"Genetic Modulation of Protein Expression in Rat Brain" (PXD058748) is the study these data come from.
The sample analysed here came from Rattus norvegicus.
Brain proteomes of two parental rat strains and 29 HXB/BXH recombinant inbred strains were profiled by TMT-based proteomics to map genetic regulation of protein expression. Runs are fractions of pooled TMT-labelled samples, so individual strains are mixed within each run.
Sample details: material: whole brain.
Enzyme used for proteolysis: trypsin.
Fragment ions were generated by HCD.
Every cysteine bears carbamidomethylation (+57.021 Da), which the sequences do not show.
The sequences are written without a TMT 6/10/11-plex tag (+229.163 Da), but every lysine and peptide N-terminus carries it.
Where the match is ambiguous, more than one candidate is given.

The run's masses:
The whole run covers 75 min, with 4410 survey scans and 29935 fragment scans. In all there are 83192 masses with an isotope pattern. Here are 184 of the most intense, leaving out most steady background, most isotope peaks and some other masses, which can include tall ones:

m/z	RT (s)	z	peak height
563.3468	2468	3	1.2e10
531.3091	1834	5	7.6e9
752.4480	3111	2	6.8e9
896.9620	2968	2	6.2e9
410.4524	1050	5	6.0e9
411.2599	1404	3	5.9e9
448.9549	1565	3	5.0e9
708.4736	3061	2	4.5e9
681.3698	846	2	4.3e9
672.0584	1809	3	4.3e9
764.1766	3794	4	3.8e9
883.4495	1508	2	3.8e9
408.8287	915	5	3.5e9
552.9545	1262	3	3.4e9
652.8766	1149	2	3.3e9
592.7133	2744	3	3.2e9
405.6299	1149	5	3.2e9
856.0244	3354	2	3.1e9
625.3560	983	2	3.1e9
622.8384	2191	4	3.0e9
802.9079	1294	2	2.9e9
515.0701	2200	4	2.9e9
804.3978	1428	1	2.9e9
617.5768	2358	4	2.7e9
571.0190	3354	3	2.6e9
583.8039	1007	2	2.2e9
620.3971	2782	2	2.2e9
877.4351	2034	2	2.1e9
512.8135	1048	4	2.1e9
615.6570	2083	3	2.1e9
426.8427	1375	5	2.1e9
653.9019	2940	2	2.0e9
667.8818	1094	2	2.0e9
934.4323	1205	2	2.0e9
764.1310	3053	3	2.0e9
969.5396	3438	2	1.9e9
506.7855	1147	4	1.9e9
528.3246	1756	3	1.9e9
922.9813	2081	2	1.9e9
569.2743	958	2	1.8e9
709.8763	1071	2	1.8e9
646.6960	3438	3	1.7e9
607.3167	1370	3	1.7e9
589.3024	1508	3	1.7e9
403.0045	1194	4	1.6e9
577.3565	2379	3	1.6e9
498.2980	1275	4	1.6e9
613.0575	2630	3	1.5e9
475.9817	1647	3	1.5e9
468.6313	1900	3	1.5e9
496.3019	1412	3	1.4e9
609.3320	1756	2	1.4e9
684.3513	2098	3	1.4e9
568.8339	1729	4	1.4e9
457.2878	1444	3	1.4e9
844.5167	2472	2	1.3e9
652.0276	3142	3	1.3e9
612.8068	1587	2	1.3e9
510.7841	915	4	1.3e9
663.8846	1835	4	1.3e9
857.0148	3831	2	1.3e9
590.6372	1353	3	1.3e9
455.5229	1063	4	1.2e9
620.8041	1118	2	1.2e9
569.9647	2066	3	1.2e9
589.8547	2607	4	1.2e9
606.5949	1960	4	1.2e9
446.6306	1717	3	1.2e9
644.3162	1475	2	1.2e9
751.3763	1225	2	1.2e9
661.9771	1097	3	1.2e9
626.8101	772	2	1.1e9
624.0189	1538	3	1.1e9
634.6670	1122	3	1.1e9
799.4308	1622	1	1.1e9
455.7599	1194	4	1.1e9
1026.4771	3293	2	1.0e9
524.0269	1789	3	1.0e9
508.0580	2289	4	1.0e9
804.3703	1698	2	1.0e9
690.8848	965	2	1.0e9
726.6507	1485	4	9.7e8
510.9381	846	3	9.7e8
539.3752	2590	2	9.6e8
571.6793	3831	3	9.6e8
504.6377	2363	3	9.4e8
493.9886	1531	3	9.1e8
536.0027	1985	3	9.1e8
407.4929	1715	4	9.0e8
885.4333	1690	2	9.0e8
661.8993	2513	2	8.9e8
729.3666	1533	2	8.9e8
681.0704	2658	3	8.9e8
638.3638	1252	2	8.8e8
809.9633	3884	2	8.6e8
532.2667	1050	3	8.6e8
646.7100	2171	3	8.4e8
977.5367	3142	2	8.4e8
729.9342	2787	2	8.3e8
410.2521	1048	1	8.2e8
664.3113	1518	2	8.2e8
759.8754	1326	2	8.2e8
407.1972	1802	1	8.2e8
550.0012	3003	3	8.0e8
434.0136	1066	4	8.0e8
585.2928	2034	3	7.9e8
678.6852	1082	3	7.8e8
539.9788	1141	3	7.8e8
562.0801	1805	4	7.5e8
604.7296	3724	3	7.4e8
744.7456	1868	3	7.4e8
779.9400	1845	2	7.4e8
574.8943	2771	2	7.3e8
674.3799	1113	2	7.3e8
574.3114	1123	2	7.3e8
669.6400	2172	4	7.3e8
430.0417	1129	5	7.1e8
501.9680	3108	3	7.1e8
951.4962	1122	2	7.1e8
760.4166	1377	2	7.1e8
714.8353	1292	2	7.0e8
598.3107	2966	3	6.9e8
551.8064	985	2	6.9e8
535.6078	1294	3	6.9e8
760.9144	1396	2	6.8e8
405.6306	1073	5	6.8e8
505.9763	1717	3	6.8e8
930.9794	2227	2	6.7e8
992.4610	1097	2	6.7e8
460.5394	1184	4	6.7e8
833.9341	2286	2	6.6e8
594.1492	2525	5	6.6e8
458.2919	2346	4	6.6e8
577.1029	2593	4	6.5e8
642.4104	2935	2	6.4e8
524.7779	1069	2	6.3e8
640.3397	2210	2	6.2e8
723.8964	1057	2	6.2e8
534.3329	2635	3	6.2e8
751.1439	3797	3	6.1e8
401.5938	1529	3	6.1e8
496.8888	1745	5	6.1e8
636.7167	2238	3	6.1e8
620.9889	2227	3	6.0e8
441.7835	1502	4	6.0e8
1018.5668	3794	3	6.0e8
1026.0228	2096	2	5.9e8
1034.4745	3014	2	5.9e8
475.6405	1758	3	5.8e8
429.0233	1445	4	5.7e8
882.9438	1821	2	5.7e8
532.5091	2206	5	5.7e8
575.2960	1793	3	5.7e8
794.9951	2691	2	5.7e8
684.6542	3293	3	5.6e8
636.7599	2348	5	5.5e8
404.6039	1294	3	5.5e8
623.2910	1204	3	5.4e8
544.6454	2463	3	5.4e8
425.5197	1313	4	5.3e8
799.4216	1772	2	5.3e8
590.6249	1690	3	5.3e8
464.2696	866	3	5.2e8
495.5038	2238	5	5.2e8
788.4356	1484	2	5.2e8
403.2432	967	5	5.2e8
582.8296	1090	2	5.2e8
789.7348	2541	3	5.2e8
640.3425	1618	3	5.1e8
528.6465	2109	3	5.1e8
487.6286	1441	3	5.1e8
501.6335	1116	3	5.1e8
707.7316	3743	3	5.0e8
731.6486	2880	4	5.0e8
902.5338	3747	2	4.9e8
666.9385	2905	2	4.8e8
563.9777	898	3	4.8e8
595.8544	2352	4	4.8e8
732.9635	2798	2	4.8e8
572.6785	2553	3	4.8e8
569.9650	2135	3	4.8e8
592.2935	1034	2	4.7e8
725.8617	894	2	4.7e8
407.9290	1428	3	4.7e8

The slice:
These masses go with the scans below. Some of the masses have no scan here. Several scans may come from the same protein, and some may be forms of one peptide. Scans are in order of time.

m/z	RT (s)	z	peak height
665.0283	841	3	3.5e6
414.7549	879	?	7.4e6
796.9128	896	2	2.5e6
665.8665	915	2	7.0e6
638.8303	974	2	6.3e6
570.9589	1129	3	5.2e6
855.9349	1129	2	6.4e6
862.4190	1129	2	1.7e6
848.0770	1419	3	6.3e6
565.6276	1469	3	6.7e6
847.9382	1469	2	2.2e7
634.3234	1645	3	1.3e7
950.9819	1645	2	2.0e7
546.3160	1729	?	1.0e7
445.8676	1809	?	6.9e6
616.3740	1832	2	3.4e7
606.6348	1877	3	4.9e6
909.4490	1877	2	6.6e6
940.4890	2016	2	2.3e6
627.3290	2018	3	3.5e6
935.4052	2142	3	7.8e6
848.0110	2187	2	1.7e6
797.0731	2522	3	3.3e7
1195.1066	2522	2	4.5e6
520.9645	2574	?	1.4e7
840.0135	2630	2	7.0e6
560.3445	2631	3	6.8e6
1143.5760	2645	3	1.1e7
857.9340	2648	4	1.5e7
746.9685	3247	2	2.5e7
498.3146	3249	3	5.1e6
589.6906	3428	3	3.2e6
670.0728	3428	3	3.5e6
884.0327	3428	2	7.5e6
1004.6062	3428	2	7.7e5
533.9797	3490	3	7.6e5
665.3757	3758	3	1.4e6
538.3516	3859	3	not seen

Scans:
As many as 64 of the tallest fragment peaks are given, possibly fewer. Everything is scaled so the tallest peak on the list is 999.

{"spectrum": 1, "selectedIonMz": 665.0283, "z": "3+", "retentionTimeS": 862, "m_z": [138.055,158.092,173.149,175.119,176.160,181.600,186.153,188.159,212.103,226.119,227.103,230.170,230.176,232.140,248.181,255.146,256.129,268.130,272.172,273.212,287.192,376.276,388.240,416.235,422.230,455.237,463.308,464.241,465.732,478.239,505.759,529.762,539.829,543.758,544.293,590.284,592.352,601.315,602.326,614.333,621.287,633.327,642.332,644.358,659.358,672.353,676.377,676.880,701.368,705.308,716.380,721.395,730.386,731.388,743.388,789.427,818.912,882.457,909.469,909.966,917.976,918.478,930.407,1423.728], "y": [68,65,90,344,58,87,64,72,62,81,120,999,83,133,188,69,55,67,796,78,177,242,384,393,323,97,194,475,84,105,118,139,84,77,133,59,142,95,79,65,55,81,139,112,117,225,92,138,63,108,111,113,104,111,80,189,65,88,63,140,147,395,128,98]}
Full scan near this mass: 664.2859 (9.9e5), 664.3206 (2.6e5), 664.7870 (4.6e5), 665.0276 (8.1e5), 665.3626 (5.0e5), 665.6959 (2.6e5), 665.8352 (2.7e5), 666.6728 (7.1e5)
Assigned peaks: 376.276 (y1+), 463.308 (y2+), 592.352 (y3+), 721.395 (y4+), 539.829 (y5++), 676.377 (y8++), 789.427 (y10++), 287.192 (b1+), 416.235 (b2+), 642.332 (b4+), 701.368 (b9++), 388.240 (a2+), 614.333 (a4+), 659.358 (prec-NH3+++), 230.170 (intact tag), 676.880 (y8++ M+1)
First choice: GEPESGEKEESK
Confidence: 99%
Competing matches: none found

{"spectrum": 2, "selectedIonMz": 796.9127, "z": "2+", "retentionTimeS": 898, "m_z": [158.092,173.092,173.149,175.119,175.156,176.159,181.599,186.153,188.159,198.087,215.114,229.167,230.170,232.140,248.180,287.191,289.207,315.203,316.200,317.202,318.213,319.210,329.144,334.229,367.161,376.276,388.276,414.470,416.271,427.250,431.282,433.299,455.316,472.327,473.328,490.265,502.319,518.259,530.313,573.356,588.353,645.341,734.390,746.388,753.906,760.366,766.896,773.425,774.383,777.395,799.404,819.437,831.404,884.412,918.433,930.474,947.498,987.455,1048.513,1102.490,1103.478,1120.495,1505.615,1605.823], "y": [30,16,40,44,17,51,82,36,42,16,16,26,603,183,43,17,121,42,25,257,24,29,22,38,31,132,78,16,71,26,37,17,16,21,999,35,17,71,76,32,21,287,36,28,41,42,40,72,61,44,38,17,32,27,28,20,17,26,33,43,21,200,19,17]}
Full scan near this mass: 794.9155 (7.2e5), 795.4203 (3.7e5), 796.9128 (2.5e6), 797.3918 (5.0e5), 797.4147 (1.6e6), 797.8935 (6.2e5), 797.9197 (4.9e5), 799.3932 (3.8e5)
Assigned peaks: 376.276 (y1+), 473.328 (y2+), 588.353 (y3+), 819.437 (y6+), 317.202 (b1+), 416.271 (b2+), 530.313 (b3+), 645.341 (b4+), 774.383 (b5+), 831.404 (b6+), 918.433 (b7+), 1120.495 (b9+), 455.316 (y2-H2O+), 930.474 (y7-H2O+), 987.455 (b8-H2O+), 1102.490 (b9-H2O+), 1103.478 (b9-NH3+), 289.207 (a1+), 388.276 (a2+), 502.319 (a3+), 746.388 (a5+), 329.144 (internal VND), 230.170 (intact tag)
First choice: SVNDEGSSDPK
Confidence: 99%
Competing matches: none found

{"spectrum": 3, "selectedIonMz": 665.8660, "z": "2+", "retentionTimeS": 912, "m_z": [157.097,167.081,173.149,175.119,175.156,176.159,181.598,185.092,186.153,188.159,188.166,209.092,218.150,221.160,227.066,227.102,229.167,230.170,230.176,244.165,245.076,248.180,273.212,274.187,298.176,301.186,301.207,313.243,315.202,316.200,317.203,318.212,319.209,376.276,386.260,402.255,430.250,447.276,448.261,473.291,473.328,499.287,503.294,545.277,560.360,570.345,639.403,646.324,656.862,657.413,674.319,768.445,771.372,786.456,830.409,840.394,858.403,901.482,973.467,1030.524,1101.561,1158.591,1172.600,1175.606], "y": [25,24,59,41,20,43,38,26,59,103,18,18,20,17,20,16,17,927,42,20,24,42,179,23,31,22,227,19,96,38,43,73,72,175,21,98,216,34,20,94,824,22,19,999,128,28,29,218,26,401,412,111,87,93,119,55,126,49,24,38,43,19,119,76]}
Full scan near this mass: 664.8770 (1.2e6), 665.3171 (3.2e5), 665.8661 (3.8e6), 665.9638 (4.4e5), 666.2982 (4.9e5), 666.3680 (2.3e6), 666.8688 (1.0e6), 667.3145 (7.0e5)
Assigned peaks: 376.276 (y1+), 473.328 (y2+), 560.360 (y3+), 657.413 (y4+), 786.456 (y5+), 901.482 (y6+), 1030.524 (y7+), 301.207 (b1+), 430.250 (b2+), 545.277 (b3+), 674.319 (b4+), 771.372 (b5+), 858.403 (b6+), 639.403 (y4-H2O+), 768.445 (y5-H2O+), 840.394 (b6-H2O+), 273.212 (a1+), 402.255 (a2+), 646.324 (a4+), 830.409 (a6+), 656.862 (prec-H2O++), 157.097 (internal PS-CO), 167.081 (internal PS-H2O), 185.092 (internal PS), 209.092 (internal EP-H2O), 227.066 (internal ED-H2O), 227.102 (internal EP), 245.076 (internal ED), 230.170 (intact tag)
First choice: AEDEPSPK
Confidence: 99%
Competing matches: none found

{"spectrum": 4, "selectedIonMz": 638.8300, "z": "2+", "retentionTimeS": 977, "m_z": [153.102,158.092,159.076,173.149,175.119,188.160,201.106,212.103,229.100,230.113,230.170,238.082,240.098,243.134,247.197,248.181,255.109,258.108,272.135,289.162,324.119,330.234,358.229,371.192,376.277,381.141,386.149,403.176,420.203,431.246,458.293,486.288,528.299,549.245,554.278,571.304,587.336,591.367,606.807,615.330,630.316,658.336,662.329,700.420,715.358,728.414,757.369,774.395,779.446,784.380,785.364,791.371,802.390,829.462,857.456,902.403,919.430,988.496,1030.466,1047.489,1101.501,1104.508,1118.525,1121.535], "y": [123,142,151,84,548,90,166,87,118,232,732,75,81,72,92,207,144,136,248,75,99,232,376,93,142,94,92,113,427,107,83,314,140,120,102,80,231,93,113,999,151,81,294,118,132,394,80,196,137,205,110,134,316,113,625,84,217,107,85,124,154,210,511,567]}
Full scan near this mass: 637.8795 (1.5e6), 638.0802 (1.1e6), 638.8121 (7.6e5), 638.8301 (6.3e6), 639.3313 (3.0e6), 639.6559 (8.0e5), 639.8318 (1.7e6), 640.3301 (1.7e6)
Assigned peaks: 175.119 (y1+), 289.162 (y2+), 420.203 (y3+), 549.245 (y4+), 662.329 (y5+), 791.371 (y6+), 919.430 (y7+), 358.229 (b1+), 486.288 (b2+), 615.330 (b3+), 728.414 (b4+), 857.456 (b5+), 988.496 (b6+), 158.092 (y1-NH3+), 272.135 (y2-NH3+), 403.176 (y3-NH3+), 902.403 (y7-NH3+), 330.234 (a1+), 458.293 (a2+), 587.336 (a3+), 700.420 (a4+), 829.462 (a5+), 630.316 (prec-NH3++), 230.113 (internal QE-CO), 240.098 (internal QE-H2O), 243.134 (internal EI), 258.108 (internal QE), 371.192 (internal QEI), 230.170 (intact tag)
First choice: QQEIEMNR
Confidence: 99%
Competing matches: none found

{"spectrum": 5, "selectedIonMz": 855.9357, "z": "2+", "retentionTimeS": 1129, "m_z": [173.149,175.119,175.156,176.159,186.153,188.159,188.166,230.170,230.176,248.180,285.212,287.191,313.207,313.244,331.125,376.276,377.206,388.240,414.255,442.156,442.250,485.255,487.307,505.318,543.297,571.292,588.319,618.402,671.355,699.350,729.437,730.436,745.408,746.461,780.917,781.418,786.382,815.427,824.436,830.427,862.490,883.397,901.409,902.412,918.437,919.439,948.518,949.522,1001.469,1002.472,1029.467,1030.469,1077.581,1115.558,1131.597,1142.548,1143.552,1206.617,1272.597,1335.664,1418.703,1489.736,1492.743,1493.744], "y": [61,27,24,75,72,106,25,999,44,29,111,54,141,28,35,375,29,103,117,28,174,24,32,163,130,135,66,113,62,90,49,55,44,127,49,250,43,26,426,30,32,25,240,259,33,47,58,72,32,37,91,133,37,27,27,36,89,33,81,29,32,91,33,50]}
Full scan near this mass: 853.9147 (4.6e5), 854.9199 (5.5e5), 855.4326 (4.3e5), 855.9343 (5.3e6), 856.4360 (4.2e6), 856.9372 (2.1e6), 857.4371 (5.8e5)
Assigned peaks: 376.276 (y1+), 505.318 (y2+), 618.402 (y3+), 746.461 (y4+), 948.518 (y6+), 377.206 (b1+), 487.307 (y2-H2O+), 729.437 (y4-NH3+), 442.250 (b2-CH4SO+), 571.292 (b3-CH4SO+), 699.350 (b4-CH4SO+), 786.382 (b5-CH4SO+), 901.409 (b6-CH4SO+), 1029.467 (b7-CH4SO+), 1142.548 (b8-CH4SO+), 230.170 (intact tag), 902.412 (b6-CH4SO+ M+1)
First choice: M(+15.99)EEQSDQLEK
Confidence: 99%
Competing matches: none found

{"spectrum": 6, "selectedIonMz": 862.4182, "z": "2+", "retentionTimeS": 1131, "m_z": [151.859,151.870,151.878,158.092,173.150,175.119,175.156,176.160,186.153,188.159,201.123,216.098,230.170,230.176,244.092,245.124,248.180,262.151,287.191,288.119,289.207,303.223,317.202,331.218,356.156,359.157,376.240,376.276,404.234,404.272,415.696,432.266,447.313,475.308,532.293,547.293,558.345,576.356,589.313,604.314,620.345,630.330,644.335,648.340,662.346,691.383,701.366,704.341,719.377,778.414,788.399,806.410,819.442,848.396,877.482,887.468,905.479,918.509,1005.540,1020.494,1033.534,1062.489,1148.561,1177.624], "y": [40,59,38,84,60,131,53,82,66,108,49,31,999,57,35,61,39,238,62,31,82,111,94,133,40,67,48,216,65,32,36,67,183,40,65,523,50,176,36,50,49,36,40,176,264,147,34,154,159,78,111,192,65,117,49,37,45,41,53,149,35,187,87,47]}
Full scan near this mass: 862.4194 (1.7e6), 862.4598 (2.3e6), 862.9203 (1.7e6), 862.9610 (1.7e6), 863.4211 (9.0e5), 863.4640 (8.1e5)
Assigned peaks: 175.119 (y1+), 262.151 (y2+), 662.346 (y6+), 1020.494 (y10+), 317.202 (b1+), 404.234 (b2+), 532.293 (b3+), 589.313 (b4+), 704.341 (b5+), 848.396 (b7+), 1062.489 (b9+), 158.092 (y1-NH3+), 245.124 (y2-NH3+), 644.335 (y6-H2O+), 289.207 (a1+), 376.240 (a2+), 288.119 (internal SAE), 359.157 (internal DSGV), 230.170 (intact tag)
First choice: SSQGDSGVDLSAESR
Confidence: 99%
Competing matches: none found

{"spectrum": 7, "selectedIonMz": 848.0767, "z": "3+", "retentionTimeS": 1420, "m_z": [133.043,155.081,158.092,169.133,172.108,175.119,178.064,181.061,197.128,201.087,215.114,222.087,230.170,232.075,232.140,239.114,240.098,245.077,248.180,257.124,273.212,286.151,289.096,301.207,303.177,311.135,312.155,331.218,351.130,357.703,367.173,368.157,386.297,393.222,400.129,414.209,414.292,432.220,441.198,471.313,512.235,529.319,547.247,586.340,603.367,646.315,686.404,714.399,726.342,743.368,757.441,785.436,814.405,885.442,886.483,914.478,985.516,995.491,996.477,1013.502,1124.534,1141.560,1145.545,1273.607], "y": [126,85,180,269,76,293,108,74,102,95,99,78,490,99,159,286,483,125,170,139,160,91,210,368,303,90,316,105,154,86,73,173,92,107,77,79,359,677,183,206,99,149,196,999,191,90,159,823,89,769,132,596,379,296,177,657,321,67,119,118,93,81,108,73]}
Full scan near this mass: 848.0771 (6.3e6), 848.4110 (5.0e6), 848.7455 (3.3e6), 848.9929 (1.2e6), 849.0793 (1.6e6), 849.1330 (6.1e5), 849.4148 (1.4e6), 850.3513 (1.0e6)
Assigned peaks: 175.119 (y1+), 232.140 (y2+), 303.177 (y3+), 432.220 (y4+), 547.247 (y5+), 646.315 (y6+), 743.368 (y7+), 814.405 (y8+), 885.442 (y9+), 1013.502 (y10+), 1141.560 (y11+), 301.207 (b1+), 414.292 (b2+), 471.313 (b3+), 586.340 (b4+), 714.399 (b5+), 785.436 (b6+), 914.478 (b7+), 985.516 (b8+), 1145.545 (b9+), 1273.607 (b10+), 158.092 (y1-NH3+), 215.114 (y2-NH3+), 286.151 (y3-NH3+), 414.209 (y4-H2O+), 726.342 (y7-NH3+), 995.491 (y10-H2O+), 996.477 (y10-NH3+), 1124.534 (y11-NH3+), 273.212 (a1+), 386.297 (a2+), 686.404 (a5+), 757.441 (a6+), 886.483 (a7+), 169.133 (internal PV-CO), 197.128 (internal PV), 201.087 (internal AE), 232.075 (internal AC), 245.077 (internal DE), 257.124 (internal QQ), 289.096 (internal CQ), 312.155 (internal PVD), 441.198 (internal PVDE), 512.235 (internal PVDEA), 133.043 (imm. C(cam)), 230.170 (intact tag)
First choice: ALGDQAEACQQQQAAPVDEAGR
Confidence: 99%
Competing matches: none found

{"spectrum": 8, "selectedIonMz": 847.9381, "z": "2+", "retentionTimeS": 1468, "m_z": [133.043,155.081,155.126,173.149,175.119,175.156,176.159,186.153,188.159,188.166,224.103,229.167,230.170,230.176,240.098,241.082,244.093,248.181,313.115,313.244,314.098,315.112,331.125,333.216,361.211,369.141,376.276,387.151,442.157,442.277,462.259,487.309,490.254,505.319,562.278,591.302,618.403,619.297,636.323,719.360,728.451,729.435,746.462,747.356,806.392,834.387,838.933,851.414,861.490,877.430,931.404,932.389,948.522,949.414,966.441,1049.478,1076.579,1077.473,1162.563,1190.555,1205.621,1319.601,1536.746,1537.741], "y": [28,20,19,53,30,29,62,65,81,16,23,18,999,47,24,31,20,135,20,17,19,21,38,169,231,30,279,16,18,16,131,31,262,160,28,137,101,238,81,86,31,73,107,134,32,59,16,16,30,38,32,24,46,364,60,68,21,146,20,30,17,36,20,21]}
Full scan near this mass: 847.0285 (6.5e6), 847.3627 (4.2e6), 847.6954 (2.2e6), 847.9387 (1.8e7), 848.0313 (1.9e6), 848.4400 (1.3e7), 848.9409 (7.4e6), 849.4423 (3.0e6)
Against scan 5, this peptide measures about 16.00 Da lighter. Recurring here: that scan's y1+, y2+, y3+, y4+ and y6+. Moved by the same mass: scan 5's b1+ to 361.211.
Assigned peaks: 376.276 (y1+), 505.319 (y2+), 618.403 (y3+), 746.462 (y4+), 861.490 (y5+), 948.522 (y6+), 1076.579 (y7+), 1205.621 (y8+), 361.211 (b1+), 490.254 (b2+), 619.297 (b3+), 747.356 (b4+), 834.387 (b5+), 949.414 (b6+), 1077.473 (b7+), 1190.555 (b8+), 1319.601 (b9+), 487.309 (y2-H2O+), 728.451 (y4-H2O+), 729.435 (y4-NH3+), 931.404 (b6-H2O+), 932.389 (b6-NH3+), 333.216 (a1+), 462.259 (a2+), 591.302 (a3+), 719.360 (a4+), 806.392 (a5+), 1049.478 (a7+), 1162.563 (a8+), 838.933 (prec-H2O++), 244.093 (internal DQ), 313.115 (internal QSD-H2O), 331.125 (internal QSD), 369.141 (internal EEQ-H2O), 387.151 (internal EEQ), 230.170 (intact tag)
First choice: MEEQSDQLEK
Confidence: 99%
Competing matches: none found

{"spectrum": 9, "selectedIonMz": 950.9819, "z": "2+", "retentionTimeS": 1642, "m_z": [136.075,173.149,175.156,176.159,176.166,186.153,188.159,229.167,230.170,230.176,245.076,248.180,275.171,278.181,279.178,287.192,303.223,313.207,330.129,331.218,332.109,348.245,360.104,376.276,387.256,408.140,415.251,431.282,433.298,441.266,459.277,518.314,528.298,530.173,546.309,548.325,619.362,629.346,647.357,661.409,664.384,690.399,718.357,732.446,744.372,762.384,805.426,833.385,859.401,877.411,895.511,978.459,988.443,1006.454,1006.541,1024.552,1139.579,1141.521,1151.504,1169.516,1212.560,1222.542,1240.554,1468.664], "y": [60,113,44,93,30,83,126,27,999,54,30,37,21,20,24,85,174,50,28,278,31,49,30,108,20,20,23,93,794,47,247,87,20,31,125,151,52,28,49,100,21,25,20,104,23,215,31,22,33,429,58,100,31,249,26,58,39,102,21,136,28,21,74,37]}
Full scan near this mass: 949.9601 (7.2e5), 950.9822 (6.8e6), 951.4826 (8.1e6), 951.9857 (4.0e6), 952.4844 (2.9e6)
Assigned peaks: 376.276 (y1+), 433.298 (y2+), 548.325 (y3+), 661.409 (y4+), 732.446 (y5+), 895.511 (y6+), 1024.552 (y7+), 1139.579 (y8+), 331.218 (b1+), 459.277 (b2+), 546.309 (b3+), 647.357 (b4+), 762.384 (b5+), 877.411 (b6+), 1006.454 (b7+), 1169.516 (b8+), 1240.554 (b9+), 1468.664 (b11+), 1006.541 (y7-H2O+), 441.266 (b2-H2O+), 528.298 (b3-H2O+), 629.346 (b4-H2O+), 744.372 (b5-H2O+), 859.401 (b6-H2O+), 988.443 (b7-H2O+), 1151.504 (b8-H2O+), 1222.542 (b9-H2O+), 303.223 (a1+), 431.282 (a2+), 518.314 (a3+), 619.362 (a4+), 978.459 (a7+), 1141.521 (a8+), 1212.560 (a9+), 245.076 (internal DE), 332.109 (internal TDD), 360.104 (internal DDE), 408.140 (internal DEY), 136.075 (imm. Y), 230.170 (intact tag)
First choice: TQSTDDEYALDGK
Confidence: 99%
Competing matches: none found

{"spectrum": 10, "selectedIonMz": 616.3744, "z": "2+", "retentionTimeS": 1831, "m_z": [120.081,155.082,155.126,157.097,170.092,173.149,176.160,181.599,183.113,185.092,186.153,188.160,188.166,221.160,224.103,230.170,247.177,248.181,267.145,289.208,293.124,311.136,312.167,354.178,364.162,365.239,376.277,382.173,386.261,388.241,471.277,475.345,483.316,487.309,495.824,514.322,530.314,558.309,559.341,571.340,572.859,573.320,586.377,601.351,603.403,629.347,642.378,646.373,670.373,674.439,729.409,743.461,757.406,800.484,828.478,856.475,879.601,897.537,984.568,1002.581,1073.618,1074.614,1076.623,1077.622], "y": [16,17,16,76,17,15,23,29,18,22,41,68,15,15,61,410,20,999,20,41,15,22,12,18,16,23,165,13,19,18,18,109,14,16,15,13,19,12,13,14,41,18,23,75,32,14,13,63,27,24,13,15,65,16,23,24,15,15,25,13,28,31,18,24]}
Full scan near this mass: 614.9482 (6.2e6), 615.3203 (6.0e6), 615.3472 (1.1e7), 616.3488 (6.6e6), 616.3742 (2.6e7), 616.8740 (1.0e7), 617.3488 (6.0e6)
Assigned peaks: no assignments
First choice: no peptide assigned

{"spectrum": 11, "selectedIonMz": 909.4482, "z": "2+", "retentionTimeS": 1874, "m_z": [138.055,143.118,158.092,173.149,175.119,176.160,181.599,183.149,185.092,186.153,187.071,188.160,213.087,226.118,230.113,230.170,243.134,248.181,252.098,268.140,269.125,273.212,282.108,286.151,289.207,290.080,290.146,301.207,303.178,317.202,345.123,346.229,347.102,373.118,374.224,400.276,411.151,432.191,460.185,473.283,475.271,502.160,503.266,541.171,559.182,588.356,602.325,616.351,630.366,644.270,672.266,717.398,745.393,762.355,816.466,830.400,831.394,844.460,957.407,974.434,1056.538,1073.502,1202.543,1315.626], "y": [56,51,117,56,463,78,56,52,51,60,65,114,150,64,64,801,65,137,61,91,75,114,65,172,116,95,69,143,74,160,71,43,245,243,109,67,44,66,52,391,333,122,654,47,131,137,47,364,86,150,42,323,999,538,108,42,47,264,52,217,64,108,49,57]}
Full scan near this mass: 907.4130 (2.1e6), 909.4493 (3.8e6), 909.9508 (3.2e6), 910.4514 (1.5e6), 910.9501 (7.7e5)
Assigned peaks: 175.119 (y1+), 303.178 (y2+), 473.283 (y4+), 602.325 (y5+), 762.355 (y6+), 974.434 (y8+), 1073.502 (y9+), 1202.543 (y10+), 1315.626 (y11+), 317.202 (b1+), 374.224 (b2+), 503.266 (b3+), 616.351 (b4+), 745.393 (b5+), 844.460 (b6+), 1056.538 (b8+), 158.092 (y1-NH3+), 286.151 (y2-NH3+), 957.407 (y8-NH3+), 289.207 (a1+), 346.229 (a2+), 475.271 (a3+), 588.356 (a4+), 717.398 (a5+), 816.466 (a6+), 185.092 (internal PD-CO), 187.071 (internal GE), 213.087 (internal PD), 243.134 (internal EL), 290.080 (internal CE), 347.102 (internal CEG), 373.118 (internal PDC), 460.185 (internal CEGL), 502.160 (internal PDCE), 559.182 (internal PDCEG), 672.266 (internal PDCEGL), 230.170 (intact tag)
First choice: SGELEVPDCEGLQR
Confidence: 99%
Competing matches: none found

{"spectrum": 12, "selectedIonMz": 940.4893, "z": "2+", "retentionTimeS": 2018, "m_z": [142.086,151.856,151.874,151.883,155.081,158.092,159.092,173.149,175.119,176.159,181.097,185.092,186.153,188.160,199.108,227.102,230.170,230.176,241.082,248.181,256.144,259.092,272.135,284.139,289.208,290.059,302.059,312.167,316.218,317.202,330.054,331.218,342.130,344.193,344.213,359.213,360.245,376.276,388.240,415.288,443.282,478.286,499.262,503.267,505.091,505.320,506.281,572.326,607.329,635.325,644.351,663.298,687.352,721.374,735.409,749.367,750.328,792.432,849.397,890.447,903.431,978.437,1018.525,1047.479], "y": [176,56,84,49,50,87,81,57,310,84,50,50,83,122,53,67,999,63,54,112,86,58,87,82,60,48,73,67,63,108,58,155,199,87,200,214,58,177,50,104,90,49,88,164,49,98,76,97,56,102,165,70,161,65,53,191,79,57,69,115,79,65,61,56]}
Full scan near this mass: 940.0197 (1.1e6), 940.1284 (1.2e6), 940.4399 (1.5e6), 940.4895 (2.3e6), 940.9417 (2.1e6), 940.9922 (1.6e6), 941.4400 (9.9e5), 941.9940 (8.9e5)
Assigned peaks: 376.276 (y1+), 505.320 (y2+), 735.409 (y4+), 1018.525 (y7+), 359.213 (b1+), 506.281 (b2+), 635.325 (b3+), 749.367 (b4+), 331.218 (a1+), 478.286 (a2+), 607.329 (a3+), 721.374 (a4+), 230.170 (intact tag)
First choice: EFENLPGETEEK
Confidence: 99%
Competing matches: none found

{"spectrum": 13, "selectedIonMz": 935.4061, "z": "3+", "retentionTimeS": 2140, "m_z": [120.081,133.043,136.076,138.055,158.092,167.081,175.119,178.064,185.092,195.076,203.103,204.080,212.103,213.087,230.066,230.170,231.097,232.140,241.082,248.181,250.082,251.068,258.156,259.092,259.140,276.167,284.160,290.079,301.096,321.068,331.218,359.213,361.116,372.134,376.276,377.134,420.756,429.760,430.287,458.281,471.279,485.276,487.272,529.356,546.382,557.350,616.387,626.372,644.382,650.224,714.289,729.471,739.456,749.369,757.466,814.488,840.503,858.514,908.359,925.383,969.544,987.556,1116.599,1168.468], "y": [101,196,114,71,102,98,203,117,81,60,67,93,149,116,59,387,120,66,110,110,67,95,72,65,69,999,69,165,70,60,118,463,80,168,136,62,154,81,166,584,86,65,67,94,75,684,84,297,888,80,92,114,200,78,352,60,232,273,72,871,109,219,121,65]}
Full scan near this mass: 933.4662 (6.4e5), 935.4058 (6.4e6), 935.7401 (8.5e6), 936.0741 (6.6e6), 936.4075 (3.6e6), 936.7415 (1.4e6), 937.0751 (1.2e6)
Assigned peaks: 175.119 (y1+), 276.167 (y2+), 714.289 (y5+), 925.383 (y7+), 1168.468 (y10+), 359.213 (b1+), 458.281 (b2+), 557.350 (b3+), 644.382 (b4+), 757.466 (b5+), 858.514 (b6+), 987.556 (b7+), 1116.599 (b8+), 158.092 (y1-NH3+), 258.156 (y2-H2O+), 259.140 (y2-NH3+), 908.359 (y7-NH3+), 626.372 (b4-H2O+), 739.456 (b5-H2O+), 840.503 (b6-H2O+), 969.544 (b7-H2O+), 331.218 (a1+), 430.287 (a2+), 529.356 (a3+), 616.387 (a4+), 729.471 (a5+), 185.092 (internal DP-CO), 203.103 (internal TE-CO), 212.103 (internal PN), 213.087 (internal DP), 231.097 (internal TE), 241.082 (internal EE-H2O), 259.092 (internal EE), 290.079 (internal EC), 321.068 (internal CC), 361.116 (internal CAE), 372.134 (internal PNC), 650.224 (internal PNCYD), 133.043 (imm. C(cam)), 136.076 (imm. Y), 230.170 (intact tag)
First choice: EVVSLTEECCAEGADPNCYDTR
Confidence: 99%
Competing matches: none found

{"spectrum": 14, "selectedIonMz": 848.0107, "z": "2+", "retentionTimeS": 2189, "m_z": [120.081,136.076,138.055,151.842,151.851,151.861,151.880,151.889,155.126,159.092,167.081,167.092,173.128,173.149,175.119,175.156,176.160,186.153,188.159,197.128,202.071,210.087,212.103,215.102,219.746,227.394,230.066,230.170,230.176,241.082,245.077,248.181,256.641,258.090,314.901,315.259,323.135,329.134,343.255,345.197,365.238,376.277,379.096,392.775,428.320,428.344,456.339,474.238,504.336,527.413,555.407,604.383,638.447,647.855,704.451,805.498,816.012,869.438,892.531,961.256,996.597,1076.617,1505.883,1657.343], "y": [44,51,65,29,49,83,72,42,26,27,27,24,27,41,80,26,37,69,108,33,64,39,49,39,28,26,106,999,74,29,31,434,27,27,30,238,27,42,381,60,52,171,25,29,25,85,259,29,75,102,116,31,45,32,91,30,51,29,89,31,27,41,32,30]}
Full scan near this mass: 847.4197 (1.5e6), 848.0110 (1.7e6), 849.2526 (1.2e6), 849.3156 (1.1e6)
Assigned peaks: 376.277 (y1+), 504.336 (y2+), 704.451 (y4+), 805.498 (y5+), 892.531 (y6+), 343.255 (b1+), 456.339 (b2+), 555.407 (b3+), 1076.617 (y8-CH4SO+), 638.447 (b4-CH4SO+), 315.259 (a1+), 428.344 (a2+), 527.413 (a3+), 816.012 (prec-CH4SO++), 230.170 (intact tag)
First choice: LLVM(+15.99)TSTSLQK
Confidence: 99%
Competing matches: none found

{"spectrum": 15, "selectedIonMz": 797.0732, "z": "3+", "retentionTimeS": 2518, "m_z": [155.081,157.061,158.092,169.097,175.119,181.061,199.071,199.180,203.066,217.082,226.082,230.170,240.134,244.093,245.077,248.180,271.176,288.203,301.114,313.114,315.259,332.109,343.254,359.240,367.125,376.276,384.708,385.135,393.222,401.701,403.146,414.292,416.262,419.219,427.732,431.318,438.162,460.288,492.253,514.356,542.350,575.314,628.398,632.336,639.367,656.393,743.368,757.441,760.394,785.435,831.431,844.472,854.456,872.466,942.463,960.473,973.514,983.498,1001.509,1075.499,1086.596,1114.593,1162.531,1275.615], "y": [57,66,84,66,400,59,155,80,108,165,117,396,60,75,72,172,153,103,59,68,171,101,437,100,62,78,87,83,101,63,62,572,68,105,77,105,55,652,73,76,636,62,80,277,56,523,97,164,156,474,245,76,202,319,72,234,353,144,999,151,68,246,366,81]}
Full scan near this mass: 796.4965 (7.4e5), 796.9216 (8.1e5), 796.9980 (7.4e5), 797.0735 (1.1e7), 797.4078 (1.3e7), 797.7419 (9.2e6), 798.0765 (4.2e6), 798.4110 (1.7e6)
Assigned peaks: 175.119 (y1+), 288.203 (y2+), 359.240 (y3+), 460.288 (y4+), 575.314 (y5+), 632.336 (y6+), 760.394 (y7+), 831.431 (y8+), 960.473 (y9+), 1075.499 (y10+), 1162.531 (y11+), 1275.615 (y12+), 343.254 (b1+), 414.292 (b2+), 542.350 (b3+), 656.393 (b4+), 785.435 (b5+), 872.466 (b6+), 1001.509 (b7+), 1114.593 (b8+), 158.092 (y1-NH3+), 271.176 (y2-NH3+), 743.368 (y7-NH3+), 942.463 (y9-H2O+), 639.367 (b4-NH3+), 854.456 (b6-H2O+), 983.498 (b7-H2O+), 315.259 (a1+), 514.356 (a3+), 628.398 (a4+), 757.441 (a5+), 844.472 (a6+), 973.514 (a7+), 1086.596 (a8+), 199.071 (internal ES-H2O), 203.066 (internal SD), 217.082 (internal ES), 226.082 (internal NE-H2O), 244.093 (internal NE), 245.077 (internal DE), 301.114 (internal QGD), 332.109 (internal SDE), 403.146 (internal SDEA), 230.170 (intact tag)
First choice: IAQNESELISDEAQGDTALR
Confidence: 99%
Competing matches: none found

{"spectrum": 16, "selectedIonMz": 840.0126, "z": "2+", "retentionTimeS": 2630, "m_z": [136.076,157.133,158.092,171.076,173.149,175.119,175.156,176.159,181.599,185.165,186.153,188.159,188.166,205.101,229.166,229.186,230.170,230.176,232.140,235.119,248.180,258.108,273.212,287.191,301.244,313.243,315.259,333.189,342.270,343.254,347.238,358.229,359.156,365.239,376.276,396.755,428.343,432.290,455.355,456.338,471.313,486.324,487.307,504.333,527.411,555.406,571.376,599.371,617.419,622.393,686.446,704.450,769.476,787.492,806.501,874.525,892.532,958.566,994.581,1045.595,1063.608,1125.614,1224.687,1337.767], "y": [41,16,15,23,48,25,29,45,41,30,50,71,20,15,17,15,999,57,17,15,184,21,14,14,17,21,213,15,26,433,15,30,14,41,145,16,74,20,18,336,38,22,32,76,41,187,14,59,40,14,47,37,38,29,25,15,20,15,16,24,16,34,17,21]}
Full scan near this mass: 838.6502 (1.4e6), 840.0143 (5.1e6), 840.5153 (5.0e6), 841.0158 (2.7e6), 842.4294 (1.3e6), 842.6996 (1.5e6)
Against scan 14, the neutral mass is about 16.00 Da lighter. Recurring here: scan 14's b1+, b2+, b3+, y1+, y2+, y4+ and y6+.
Assigned peaks: 376.276 (y1+), 504.333 (y2+), 617.419 (y3+), 704.450 (y4+), 892.532 (y6+), 343.254 (b1+), 456.338 (b2+), 555.406 (b3+), 686.446 (b4+), 787.492 (b5+), 874.525 (b6+), 486.324 (y2-H2O+), 487.307 (y2-NH3+), 315.259 (a1+), 428.343 (a2+), 527.411 (a3+), 230.170 (intact tag)
First choice: LLVMTSTSLQK
Confidence: 99%
Competing matches: none found

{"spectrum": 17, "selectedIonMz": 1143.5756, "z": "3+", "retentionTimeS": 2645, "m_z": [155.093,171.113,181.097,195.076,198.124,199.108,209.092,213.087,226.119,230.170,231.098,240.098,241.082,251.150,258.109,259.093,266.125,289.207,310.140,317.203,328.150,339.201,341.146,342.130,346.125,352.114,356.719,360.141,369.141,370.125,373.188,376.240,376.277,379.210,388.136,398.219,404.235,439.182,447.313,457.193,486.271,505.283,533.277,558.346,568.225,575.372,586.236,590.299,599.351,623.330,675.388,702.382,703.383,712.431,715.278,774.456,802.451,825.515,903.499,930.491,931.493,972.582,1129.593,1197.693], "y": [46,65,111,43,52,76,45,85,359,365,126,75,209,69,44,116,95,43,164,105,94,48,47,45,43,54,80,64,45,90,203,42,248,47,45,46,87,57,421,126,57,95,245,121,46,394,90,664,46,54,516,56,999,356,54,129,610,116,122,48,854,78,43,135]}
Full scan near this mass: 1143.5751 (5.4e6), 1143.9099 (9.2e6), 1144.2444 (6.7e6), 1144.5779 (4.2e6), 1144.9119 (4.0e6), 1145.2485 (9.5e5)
Assigned peaks: 376.277 (y1+), 447.313 (y2+), 575.372 (y3+), 712.431 (y4+), 356.719 (y4++), 825.515 (y5+), 972.582 (y6+), 1197.693 (y8+), 599.351 (y8++), 317.203 (b1+), 404.235 (b2+), 533.277 (b3+), 590.299 (b4+), 703.383 (b5+), 802.451 (b6+), 931.493 (b7+), 1129.593 (b9+), 558.346 (y3-NH3+), 289.207 (a1+), 376.240 (a2+), 505.283 (a3+), 675.388 (a5+), 774.456 (a6+), 903.499 (a7+), 171.113 (internal GL), 181.097 (internal PT-H2O), 198.124 (internal PQ-CO), 199.108 (internal PT), 213.087 (internal DP), 226.119 (internal PQ), 231.098 (internal TE), 240.098 (internal EQ-H2O), 241.082 (internal EE-H2O), 251.150 (internal LH), 258.109 (internal EQ), 259.093 (internal EE), 266.125 (internal HQ), 310.140 (internal EPT-H2O), 328.150 (internal EPT), 341.146 (internal DPQ), 342.130 (internal EDP), 346.125 (internal TED), 360.141 (internal TEE), 370.125 (internal EEE-H2O), 373.188 (internal PQF), 379.210 (internal LHQ), 388.136 (internal EEE), 398.219 (internal FLH), 457.193 (internal EPTE), 486.271 (internal PQFL), 586.236 (internal PTEEE), 623.330 (internal PQFLH), 715.278 (internal PTEEEE), 230.170 (intact tag)
First choice: SSEGLVEPTEEEEQLTEDPQFLHQAK
Confidence: 99%
Competing matches: none found

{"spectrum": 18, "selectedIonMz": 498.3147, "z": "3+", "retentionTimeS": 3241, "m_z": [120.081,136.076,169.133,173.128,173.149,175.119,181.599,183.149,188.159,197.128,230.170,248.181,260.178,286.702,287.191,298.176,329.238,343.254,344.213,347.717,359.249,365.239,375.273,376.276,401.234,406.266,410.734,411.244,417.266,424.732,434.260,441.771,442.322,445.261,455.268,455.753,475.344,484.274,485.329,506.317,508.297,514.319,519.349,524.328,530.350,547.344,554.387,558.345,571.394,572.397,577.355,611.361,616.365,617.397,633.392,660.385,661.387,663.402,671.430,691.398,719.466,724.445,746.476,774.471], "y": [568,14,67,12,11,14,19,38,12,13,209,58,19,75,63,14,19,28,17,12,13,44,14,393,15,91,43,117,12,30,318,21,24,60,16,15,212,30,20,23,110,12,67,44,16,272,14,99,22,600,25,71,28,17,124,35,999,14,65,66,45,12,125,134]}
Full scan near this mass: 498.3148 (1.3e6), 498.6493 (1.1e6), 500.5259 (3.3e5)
Assigned peaks: 376.276 (y1+), 475.344 (y2+), 572.397 (y3+), 286.702 (y3++), 719.466 (y4+), 287.191 (b1+), 434.260 (b2+), 547.344 (b3+), 661.387 (b4+), 774.471 (b5+), 359.249 (y1-NH3+), 554.387 (y3-H2O+), 406.266 (a2+), 519.349 (a3+), 633.392 (a4+), 746.476 (a5+), 169.133 (internal PV-CO), 197.128 (internal PV), 120.081 (imm. F), 230.170 (intact tag)
First choice: GFINIFPVK
Confidence: 99%
Competing matches: none found

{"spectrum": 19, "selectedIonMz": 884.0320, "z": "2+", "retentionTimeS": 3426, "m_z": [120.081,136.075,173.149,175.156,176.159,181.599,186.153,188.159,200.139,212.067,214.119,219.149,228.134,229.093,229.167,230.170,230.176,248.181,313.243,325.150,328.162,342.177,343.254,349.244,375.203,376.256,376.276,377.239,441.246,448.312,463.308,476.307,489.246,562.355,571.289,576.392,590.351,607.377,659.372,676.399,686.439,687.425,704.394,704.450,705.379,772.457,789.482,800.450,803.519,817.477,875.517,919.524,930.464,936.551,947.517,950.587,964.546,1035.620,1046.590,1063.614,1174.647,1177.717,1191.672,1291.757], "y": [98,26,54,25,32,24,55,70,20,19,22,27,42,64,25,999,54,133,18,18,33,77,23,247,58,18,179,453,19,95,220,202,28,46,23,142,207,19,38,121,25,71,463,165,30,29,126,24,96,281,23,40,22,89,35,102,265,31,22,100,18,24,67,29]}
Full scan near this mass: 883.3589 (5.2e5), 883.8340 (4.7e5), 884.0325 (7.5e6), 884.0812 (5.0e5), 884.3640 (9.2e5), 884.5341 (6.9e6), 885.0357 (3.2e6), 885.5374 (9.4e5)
Assigned peaks: 376.276 (y1+), 463.308 (y2+), 576.392 (y3+), 704.450 (y4+), 803.519 (y5+), 950.587 (y6+), 1177.717 (y8+), 1291.757 (y9+), 377.239 (b1+), 476.307 (b2+), 590.351 (b3+), 704.394 (b4+), 817.477 (b5+), 964.546 (b6+), 1063.614 (b7+), 1191.672 (b8+), 686.439 (y4-H2O+), 687.425 (y4-NH3+), 800.450 (b5-NH3+), 947.517 (b6-NH3+), 1046.590 (b7-NH3+), 1174.647 (b8-NH3+), 349.244 (a1+), 448.312 (a2+), 562.355 (a3+), 676.399 (a4+), 789.482 (a5+), 936.551 (a6+), 1035.620 (a7+), 875.517 (prec-NH3++), 200.139 (internal NL-CO), 214.119 (internal VN), 228.134 (internal NL), 229.093 (internal NN), 328.162 (internal VNN), 342.177 (internal NNL), 375.203 (internal NLF), 441.246 (internal VNNL), 489.246 (internal NNLF), 120.081 (imm. F), 230.170 (intact tag)
First choice: FVNNLFVQLSK
Confidence: 99%
Competing matches: none found

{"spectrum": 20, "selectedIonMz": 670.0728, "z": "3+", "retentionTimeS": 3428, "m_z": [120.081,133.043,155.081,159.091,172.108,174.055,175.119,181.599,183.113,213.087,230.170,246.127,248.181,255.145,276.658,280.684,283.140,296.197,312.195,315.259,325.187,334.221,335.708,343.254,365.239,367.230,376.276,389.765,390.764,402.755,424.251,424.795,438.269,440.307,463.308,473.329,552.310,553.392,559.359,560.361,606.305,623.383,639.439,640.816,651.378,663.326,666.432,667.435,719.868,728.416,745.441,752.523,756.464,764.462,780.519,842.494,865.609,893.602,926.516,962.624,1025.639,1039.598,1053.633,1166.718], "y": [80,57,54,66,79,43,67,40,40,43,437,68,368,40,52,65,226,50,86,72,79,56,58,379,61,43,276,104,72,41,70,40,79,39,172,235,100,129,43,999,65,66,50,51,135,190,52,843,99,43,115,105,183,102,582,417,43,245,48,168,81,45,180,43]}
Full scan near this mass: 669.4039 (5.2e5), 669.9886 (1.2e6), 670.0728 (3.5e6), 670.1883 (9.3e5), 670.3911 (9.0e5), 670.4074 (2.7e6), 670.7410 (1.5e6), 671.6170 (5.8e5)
Assigned peaks: 376.276 (y1+), 463.308 (y2+), 560.361 (y3+), 280.684 (y3++), 745.441 (y5+), 842.494 (y6+), 728.416 (y11++), 343.254 (b1+), 440.307 (b2+), 553.392 (b3+), 667.435 (b4+), 780.519 (b5+), 893.602 (b6+), 1053.633 (b7+), 1166.718 (b8+), 335.708 (y4-H2O++), 315.259 (a1+), 639.439 (a4+), 752.523 (a5+), 865.609 (a6+), 1025.639 (a7+), 155.081 (internal PG), 283.140 (internal PGQ), 325.187 (internal PLN), 438.269 (internal PLNL), 133.043 (imm. C(cam)), 230.170 (intact tag)
First choice: LPLNLICLPGQPSK
Confidence: 99%
Competing matches: none found

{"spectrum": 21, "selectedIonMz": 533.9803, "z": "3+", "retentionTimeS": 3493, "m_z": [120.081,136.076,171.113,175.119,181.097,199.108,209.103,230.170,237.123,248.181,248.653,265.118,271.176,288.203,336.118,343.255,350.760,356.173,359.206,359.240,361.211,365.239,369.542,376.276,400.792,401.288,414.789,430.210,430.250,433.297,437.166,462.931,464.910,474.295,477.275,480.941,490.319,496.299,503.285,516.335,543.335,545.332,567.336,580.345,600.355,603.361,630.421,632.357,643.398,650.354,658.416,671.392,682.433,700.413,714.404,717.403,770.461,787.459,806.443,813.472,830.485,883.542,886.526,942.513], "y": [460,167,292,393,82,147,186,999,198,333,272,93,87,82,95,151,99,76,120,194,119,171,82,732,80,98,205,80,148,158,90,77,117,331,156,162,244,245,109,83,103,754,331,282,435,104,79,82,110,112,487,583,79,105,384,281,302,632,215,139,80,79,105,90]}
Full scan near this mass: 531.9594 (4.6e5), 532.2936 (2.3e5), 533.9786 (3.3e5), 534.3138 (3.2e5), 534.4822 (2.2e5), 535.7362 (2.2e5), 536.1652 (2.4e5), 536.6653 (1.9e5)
Assigned peaks: 175.119 (y1+), 288.203 (y2+), 359.240 (y3+), 496.299 (y4+), 248.653 (y4++), 567.336 (y5+), 714.404 (y6+), 813.472 (y7+), 942.513 (y8+), 361.211 (b1+), 474.295 (b2+), 545.332 (b3+), 658.416 (b4+), 787.459 (b5+), 886.526 (b6+), 271.176 (y2-NH3+), 630.421 (a4+), 356.173 (internal FAH), 120.081 (imm. F), 230.170 (intact tag)
First choice: MLALEVFAHALR
Confidence: 99%
Competing matches: none found

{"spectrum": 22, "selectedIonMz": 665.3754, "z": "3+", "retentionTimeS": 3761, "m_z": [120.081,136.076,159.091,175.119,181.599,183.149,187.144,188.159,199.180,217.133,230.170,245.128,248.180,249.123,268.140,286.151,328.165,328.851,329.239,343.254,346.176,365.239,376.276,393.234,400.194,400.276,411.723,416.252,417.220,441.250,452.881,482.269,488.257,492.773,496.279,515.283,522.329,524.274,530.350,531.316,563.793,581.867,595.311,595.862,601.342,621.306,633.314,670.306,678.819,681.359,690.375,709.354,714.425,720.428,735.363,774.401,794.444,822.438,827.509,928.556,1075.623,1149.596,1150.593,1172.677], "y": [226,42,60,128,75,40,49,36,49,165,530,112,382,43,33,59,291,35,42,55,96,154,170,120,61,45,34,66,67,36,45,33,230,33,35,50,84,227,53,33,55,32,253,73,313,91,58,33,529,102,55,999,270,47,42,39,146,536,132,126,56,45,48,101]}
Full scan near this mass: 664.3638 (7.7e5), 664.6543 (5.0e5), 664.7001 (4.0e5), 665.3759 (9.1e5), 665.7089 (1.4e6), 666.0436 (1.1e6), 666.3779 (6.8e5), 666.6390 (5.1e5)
Assigned peaks: 175.119 (y1+), 417.220 (y3+), 488.257 (y4+), 601.342 (y5+), 714.425 (y6+), 827.509 (y7+), 928.556 (y8+), 1075.623 (y9+), 1172.677 (y10+), 393.234 (b1+), 524.274 (b2+), 595.311 (b3+), 709.354 (b4+), 822.438 (b5+), 286.151 (y2-NH3+), 400.194 (y3-NH3+), 1149.596 (b8-H2O+), 365.239 (a1+), 496.279 (a2+), 681.359 (a4+), 794.444 (a5+), 217.133 (internal PF-CO), 245.128 (internal PF), 249.123 (internal FT), 328.165 (internal PFT-H2O), 346.176 (internal PFT), 120.081 (imm. F), 136.076 (imm. Y), 230.170 (intact tag), 1150.593 (b8-H2O+ M+1)
First choice: YMANLPFTLILANQR
Confidence: 99%
Competing matches: none found

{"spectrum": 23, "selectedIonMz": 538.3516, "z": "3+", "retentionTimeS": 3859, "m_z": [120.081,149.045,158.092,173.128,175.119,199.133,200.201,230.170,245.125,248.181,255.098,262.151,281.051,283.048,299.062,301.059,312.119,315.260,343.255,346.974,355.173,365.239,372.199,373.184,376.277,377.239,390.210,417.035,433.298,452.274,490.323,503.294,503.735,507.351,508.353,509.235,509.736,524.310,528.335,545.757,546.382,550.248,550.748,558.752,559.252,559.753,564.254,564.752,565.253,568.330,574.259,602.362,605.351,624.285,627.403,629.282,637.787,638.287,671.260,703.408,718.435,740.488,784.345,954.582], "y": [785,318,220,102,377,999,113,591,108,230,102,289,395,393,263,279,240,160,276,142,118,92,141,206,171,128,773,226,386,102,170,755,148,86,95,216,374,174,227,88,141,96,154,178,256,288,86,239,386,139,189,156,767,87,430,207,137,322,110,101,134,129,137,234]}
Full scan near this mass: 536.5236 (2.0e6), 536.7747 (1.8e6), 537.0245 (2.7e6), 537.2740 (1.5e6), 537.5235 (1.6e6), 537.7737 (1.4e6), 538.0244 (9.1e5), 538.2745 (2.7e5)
Assigned peaks: 376.277 (y1+), 433.298 (y2+), 546.382 (y3+), 528.335 (b3+), 627.403 (b4+), 740.488 (b5+), 954.582 (b7+), 230.170 (intact tag)
First choice: ALNVIVDLLGK
Confidence: 90%
Competing matches: none found

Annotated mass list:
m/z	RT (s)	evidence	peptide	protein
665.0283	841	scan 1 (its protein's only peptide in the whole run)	GEPESGEKEESK	Hp1bp3 (rests on one peptide)
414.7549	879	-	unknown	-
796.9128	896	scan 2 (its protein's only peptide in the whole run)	SVNDEGSSDPK	Rere (rests on one peptide)
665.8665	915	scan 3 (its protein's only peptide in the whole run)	AEDEPSPK	Pde10a (rests on one peptide)
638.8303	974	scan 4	QQEIEMNR	Myo6
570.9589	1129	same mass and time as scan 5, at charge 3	M(+15.99)EEQSDQLEK	Hip1r
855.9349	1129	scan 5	M(+15.99)EEQSDQLEK	Hip1r
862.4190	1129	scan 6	SSQGDSGVDLSAESR	Prrc2b
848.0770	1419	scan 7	ALGDQAEACQQQQAAPVDEAGR	Spta1
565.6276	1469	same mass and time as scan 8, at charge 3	MEEQSDQLEK	Hip1r
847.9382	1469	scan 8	MEEQSDQLEK	Hip1r
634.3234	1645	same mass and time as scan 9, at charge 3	TQSTDDEYALDGK	Arhgap5
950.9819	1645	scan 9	TQSTDDEYALDGK	Arhgap5
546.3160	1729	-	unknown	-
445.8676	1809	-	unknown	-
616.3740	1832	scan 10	unknown	-
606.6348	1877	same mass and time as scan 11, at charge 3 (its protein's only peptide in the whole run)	SGELEVPDCEGLQR	Spns1 (rests on one peptide)
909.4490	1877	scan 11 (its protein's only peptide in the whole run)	SGELEVPDCEGLQR	Spns1 (rests on one peptide)
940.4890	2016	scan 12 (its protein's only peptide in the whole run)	EFENLPGETEEK	Ttbk2 (rests on one peptide)
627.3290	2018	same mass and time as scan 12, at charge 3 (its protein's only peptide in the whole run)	EFENLPGETEEK	Ttbk2 (rests on one peptide)
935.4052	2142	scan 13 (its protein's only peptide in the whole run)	EVVSLTEECCAEGADPNCYDTR	Vitamin D-binding protein (A0A8I5ZW66) (rests on one peptide)
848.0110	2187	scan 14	LLVM(+15.99)TSTSLQK	Hip1r
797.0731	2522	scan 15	IAQNESELISDEAQGDTALR	Myo6
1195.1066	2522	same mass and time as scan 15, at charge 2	IAQNESELISDEAQGDTALR	Myo6
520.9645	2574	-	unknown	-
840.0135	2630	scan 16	LLVMTSTSLQK	Hip1r
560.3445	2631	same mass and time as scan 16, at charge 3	LLVMTSTSLQK	Hip1r
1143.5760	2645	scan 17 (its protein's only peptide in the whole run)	SSEGLVEPTEEEEQLTEDPQFLHQAK	Syap1 (rests on one peptide)
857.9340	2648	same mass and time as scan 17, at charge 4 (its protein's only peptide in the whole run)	SSEGLVEPTEEEEQLTEDPQFLHQAK	Syap1 (rests on one peptide)
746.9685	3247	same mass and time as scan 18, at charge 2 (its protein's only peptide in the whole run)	GFINIFPVK	Kit (rests on one peptide)
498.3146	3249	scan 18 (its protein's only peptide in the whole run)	GFINIFPVK	Kit (rests on one peptide)
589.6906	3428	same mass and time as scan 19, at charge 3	FVNNLFVQLSK	Arhgap5
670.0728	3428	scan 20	LPLNLICLPGQPSK	Bbs9
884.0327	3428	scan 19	FVNNLFVQLSK	Arhgap5
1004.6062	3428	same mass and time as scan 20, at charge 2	LPLNLICLPGQPSK	Bbs9
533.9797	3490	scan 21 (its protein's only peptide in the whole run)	MLALEVFAHALR	Hspa12b (rests on one peptide)
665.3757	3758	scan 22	YMANLPFTLILANQR	Arhgap5
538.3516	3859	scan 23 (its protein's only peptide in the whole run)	ALNVIVDLLGK	Scrn3 (rests on one peptide)

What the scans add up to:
- Scans 4 and 15: 2 peptides of Unconventional myosin-VI (Myo6, A0A8I6ACM8). These scans cover residues 1016-1035 and 1168-1175 of its 1294 residues.
- Scans 5, 8, 14 and 16: 2 peptides of Huntingtin interacting protein 1 related (Hip1r, F1LML7). These scans cover residues 508-517 and 837-847 of its 1073 residues.
- Scans 9, 19 and 22: 3 peptides of Rho GTPase-activating protein 5 (Arhgap5, A6HBI5). These scans cover residues 179-189, 616-628 and 690-704 of its 1503 residues.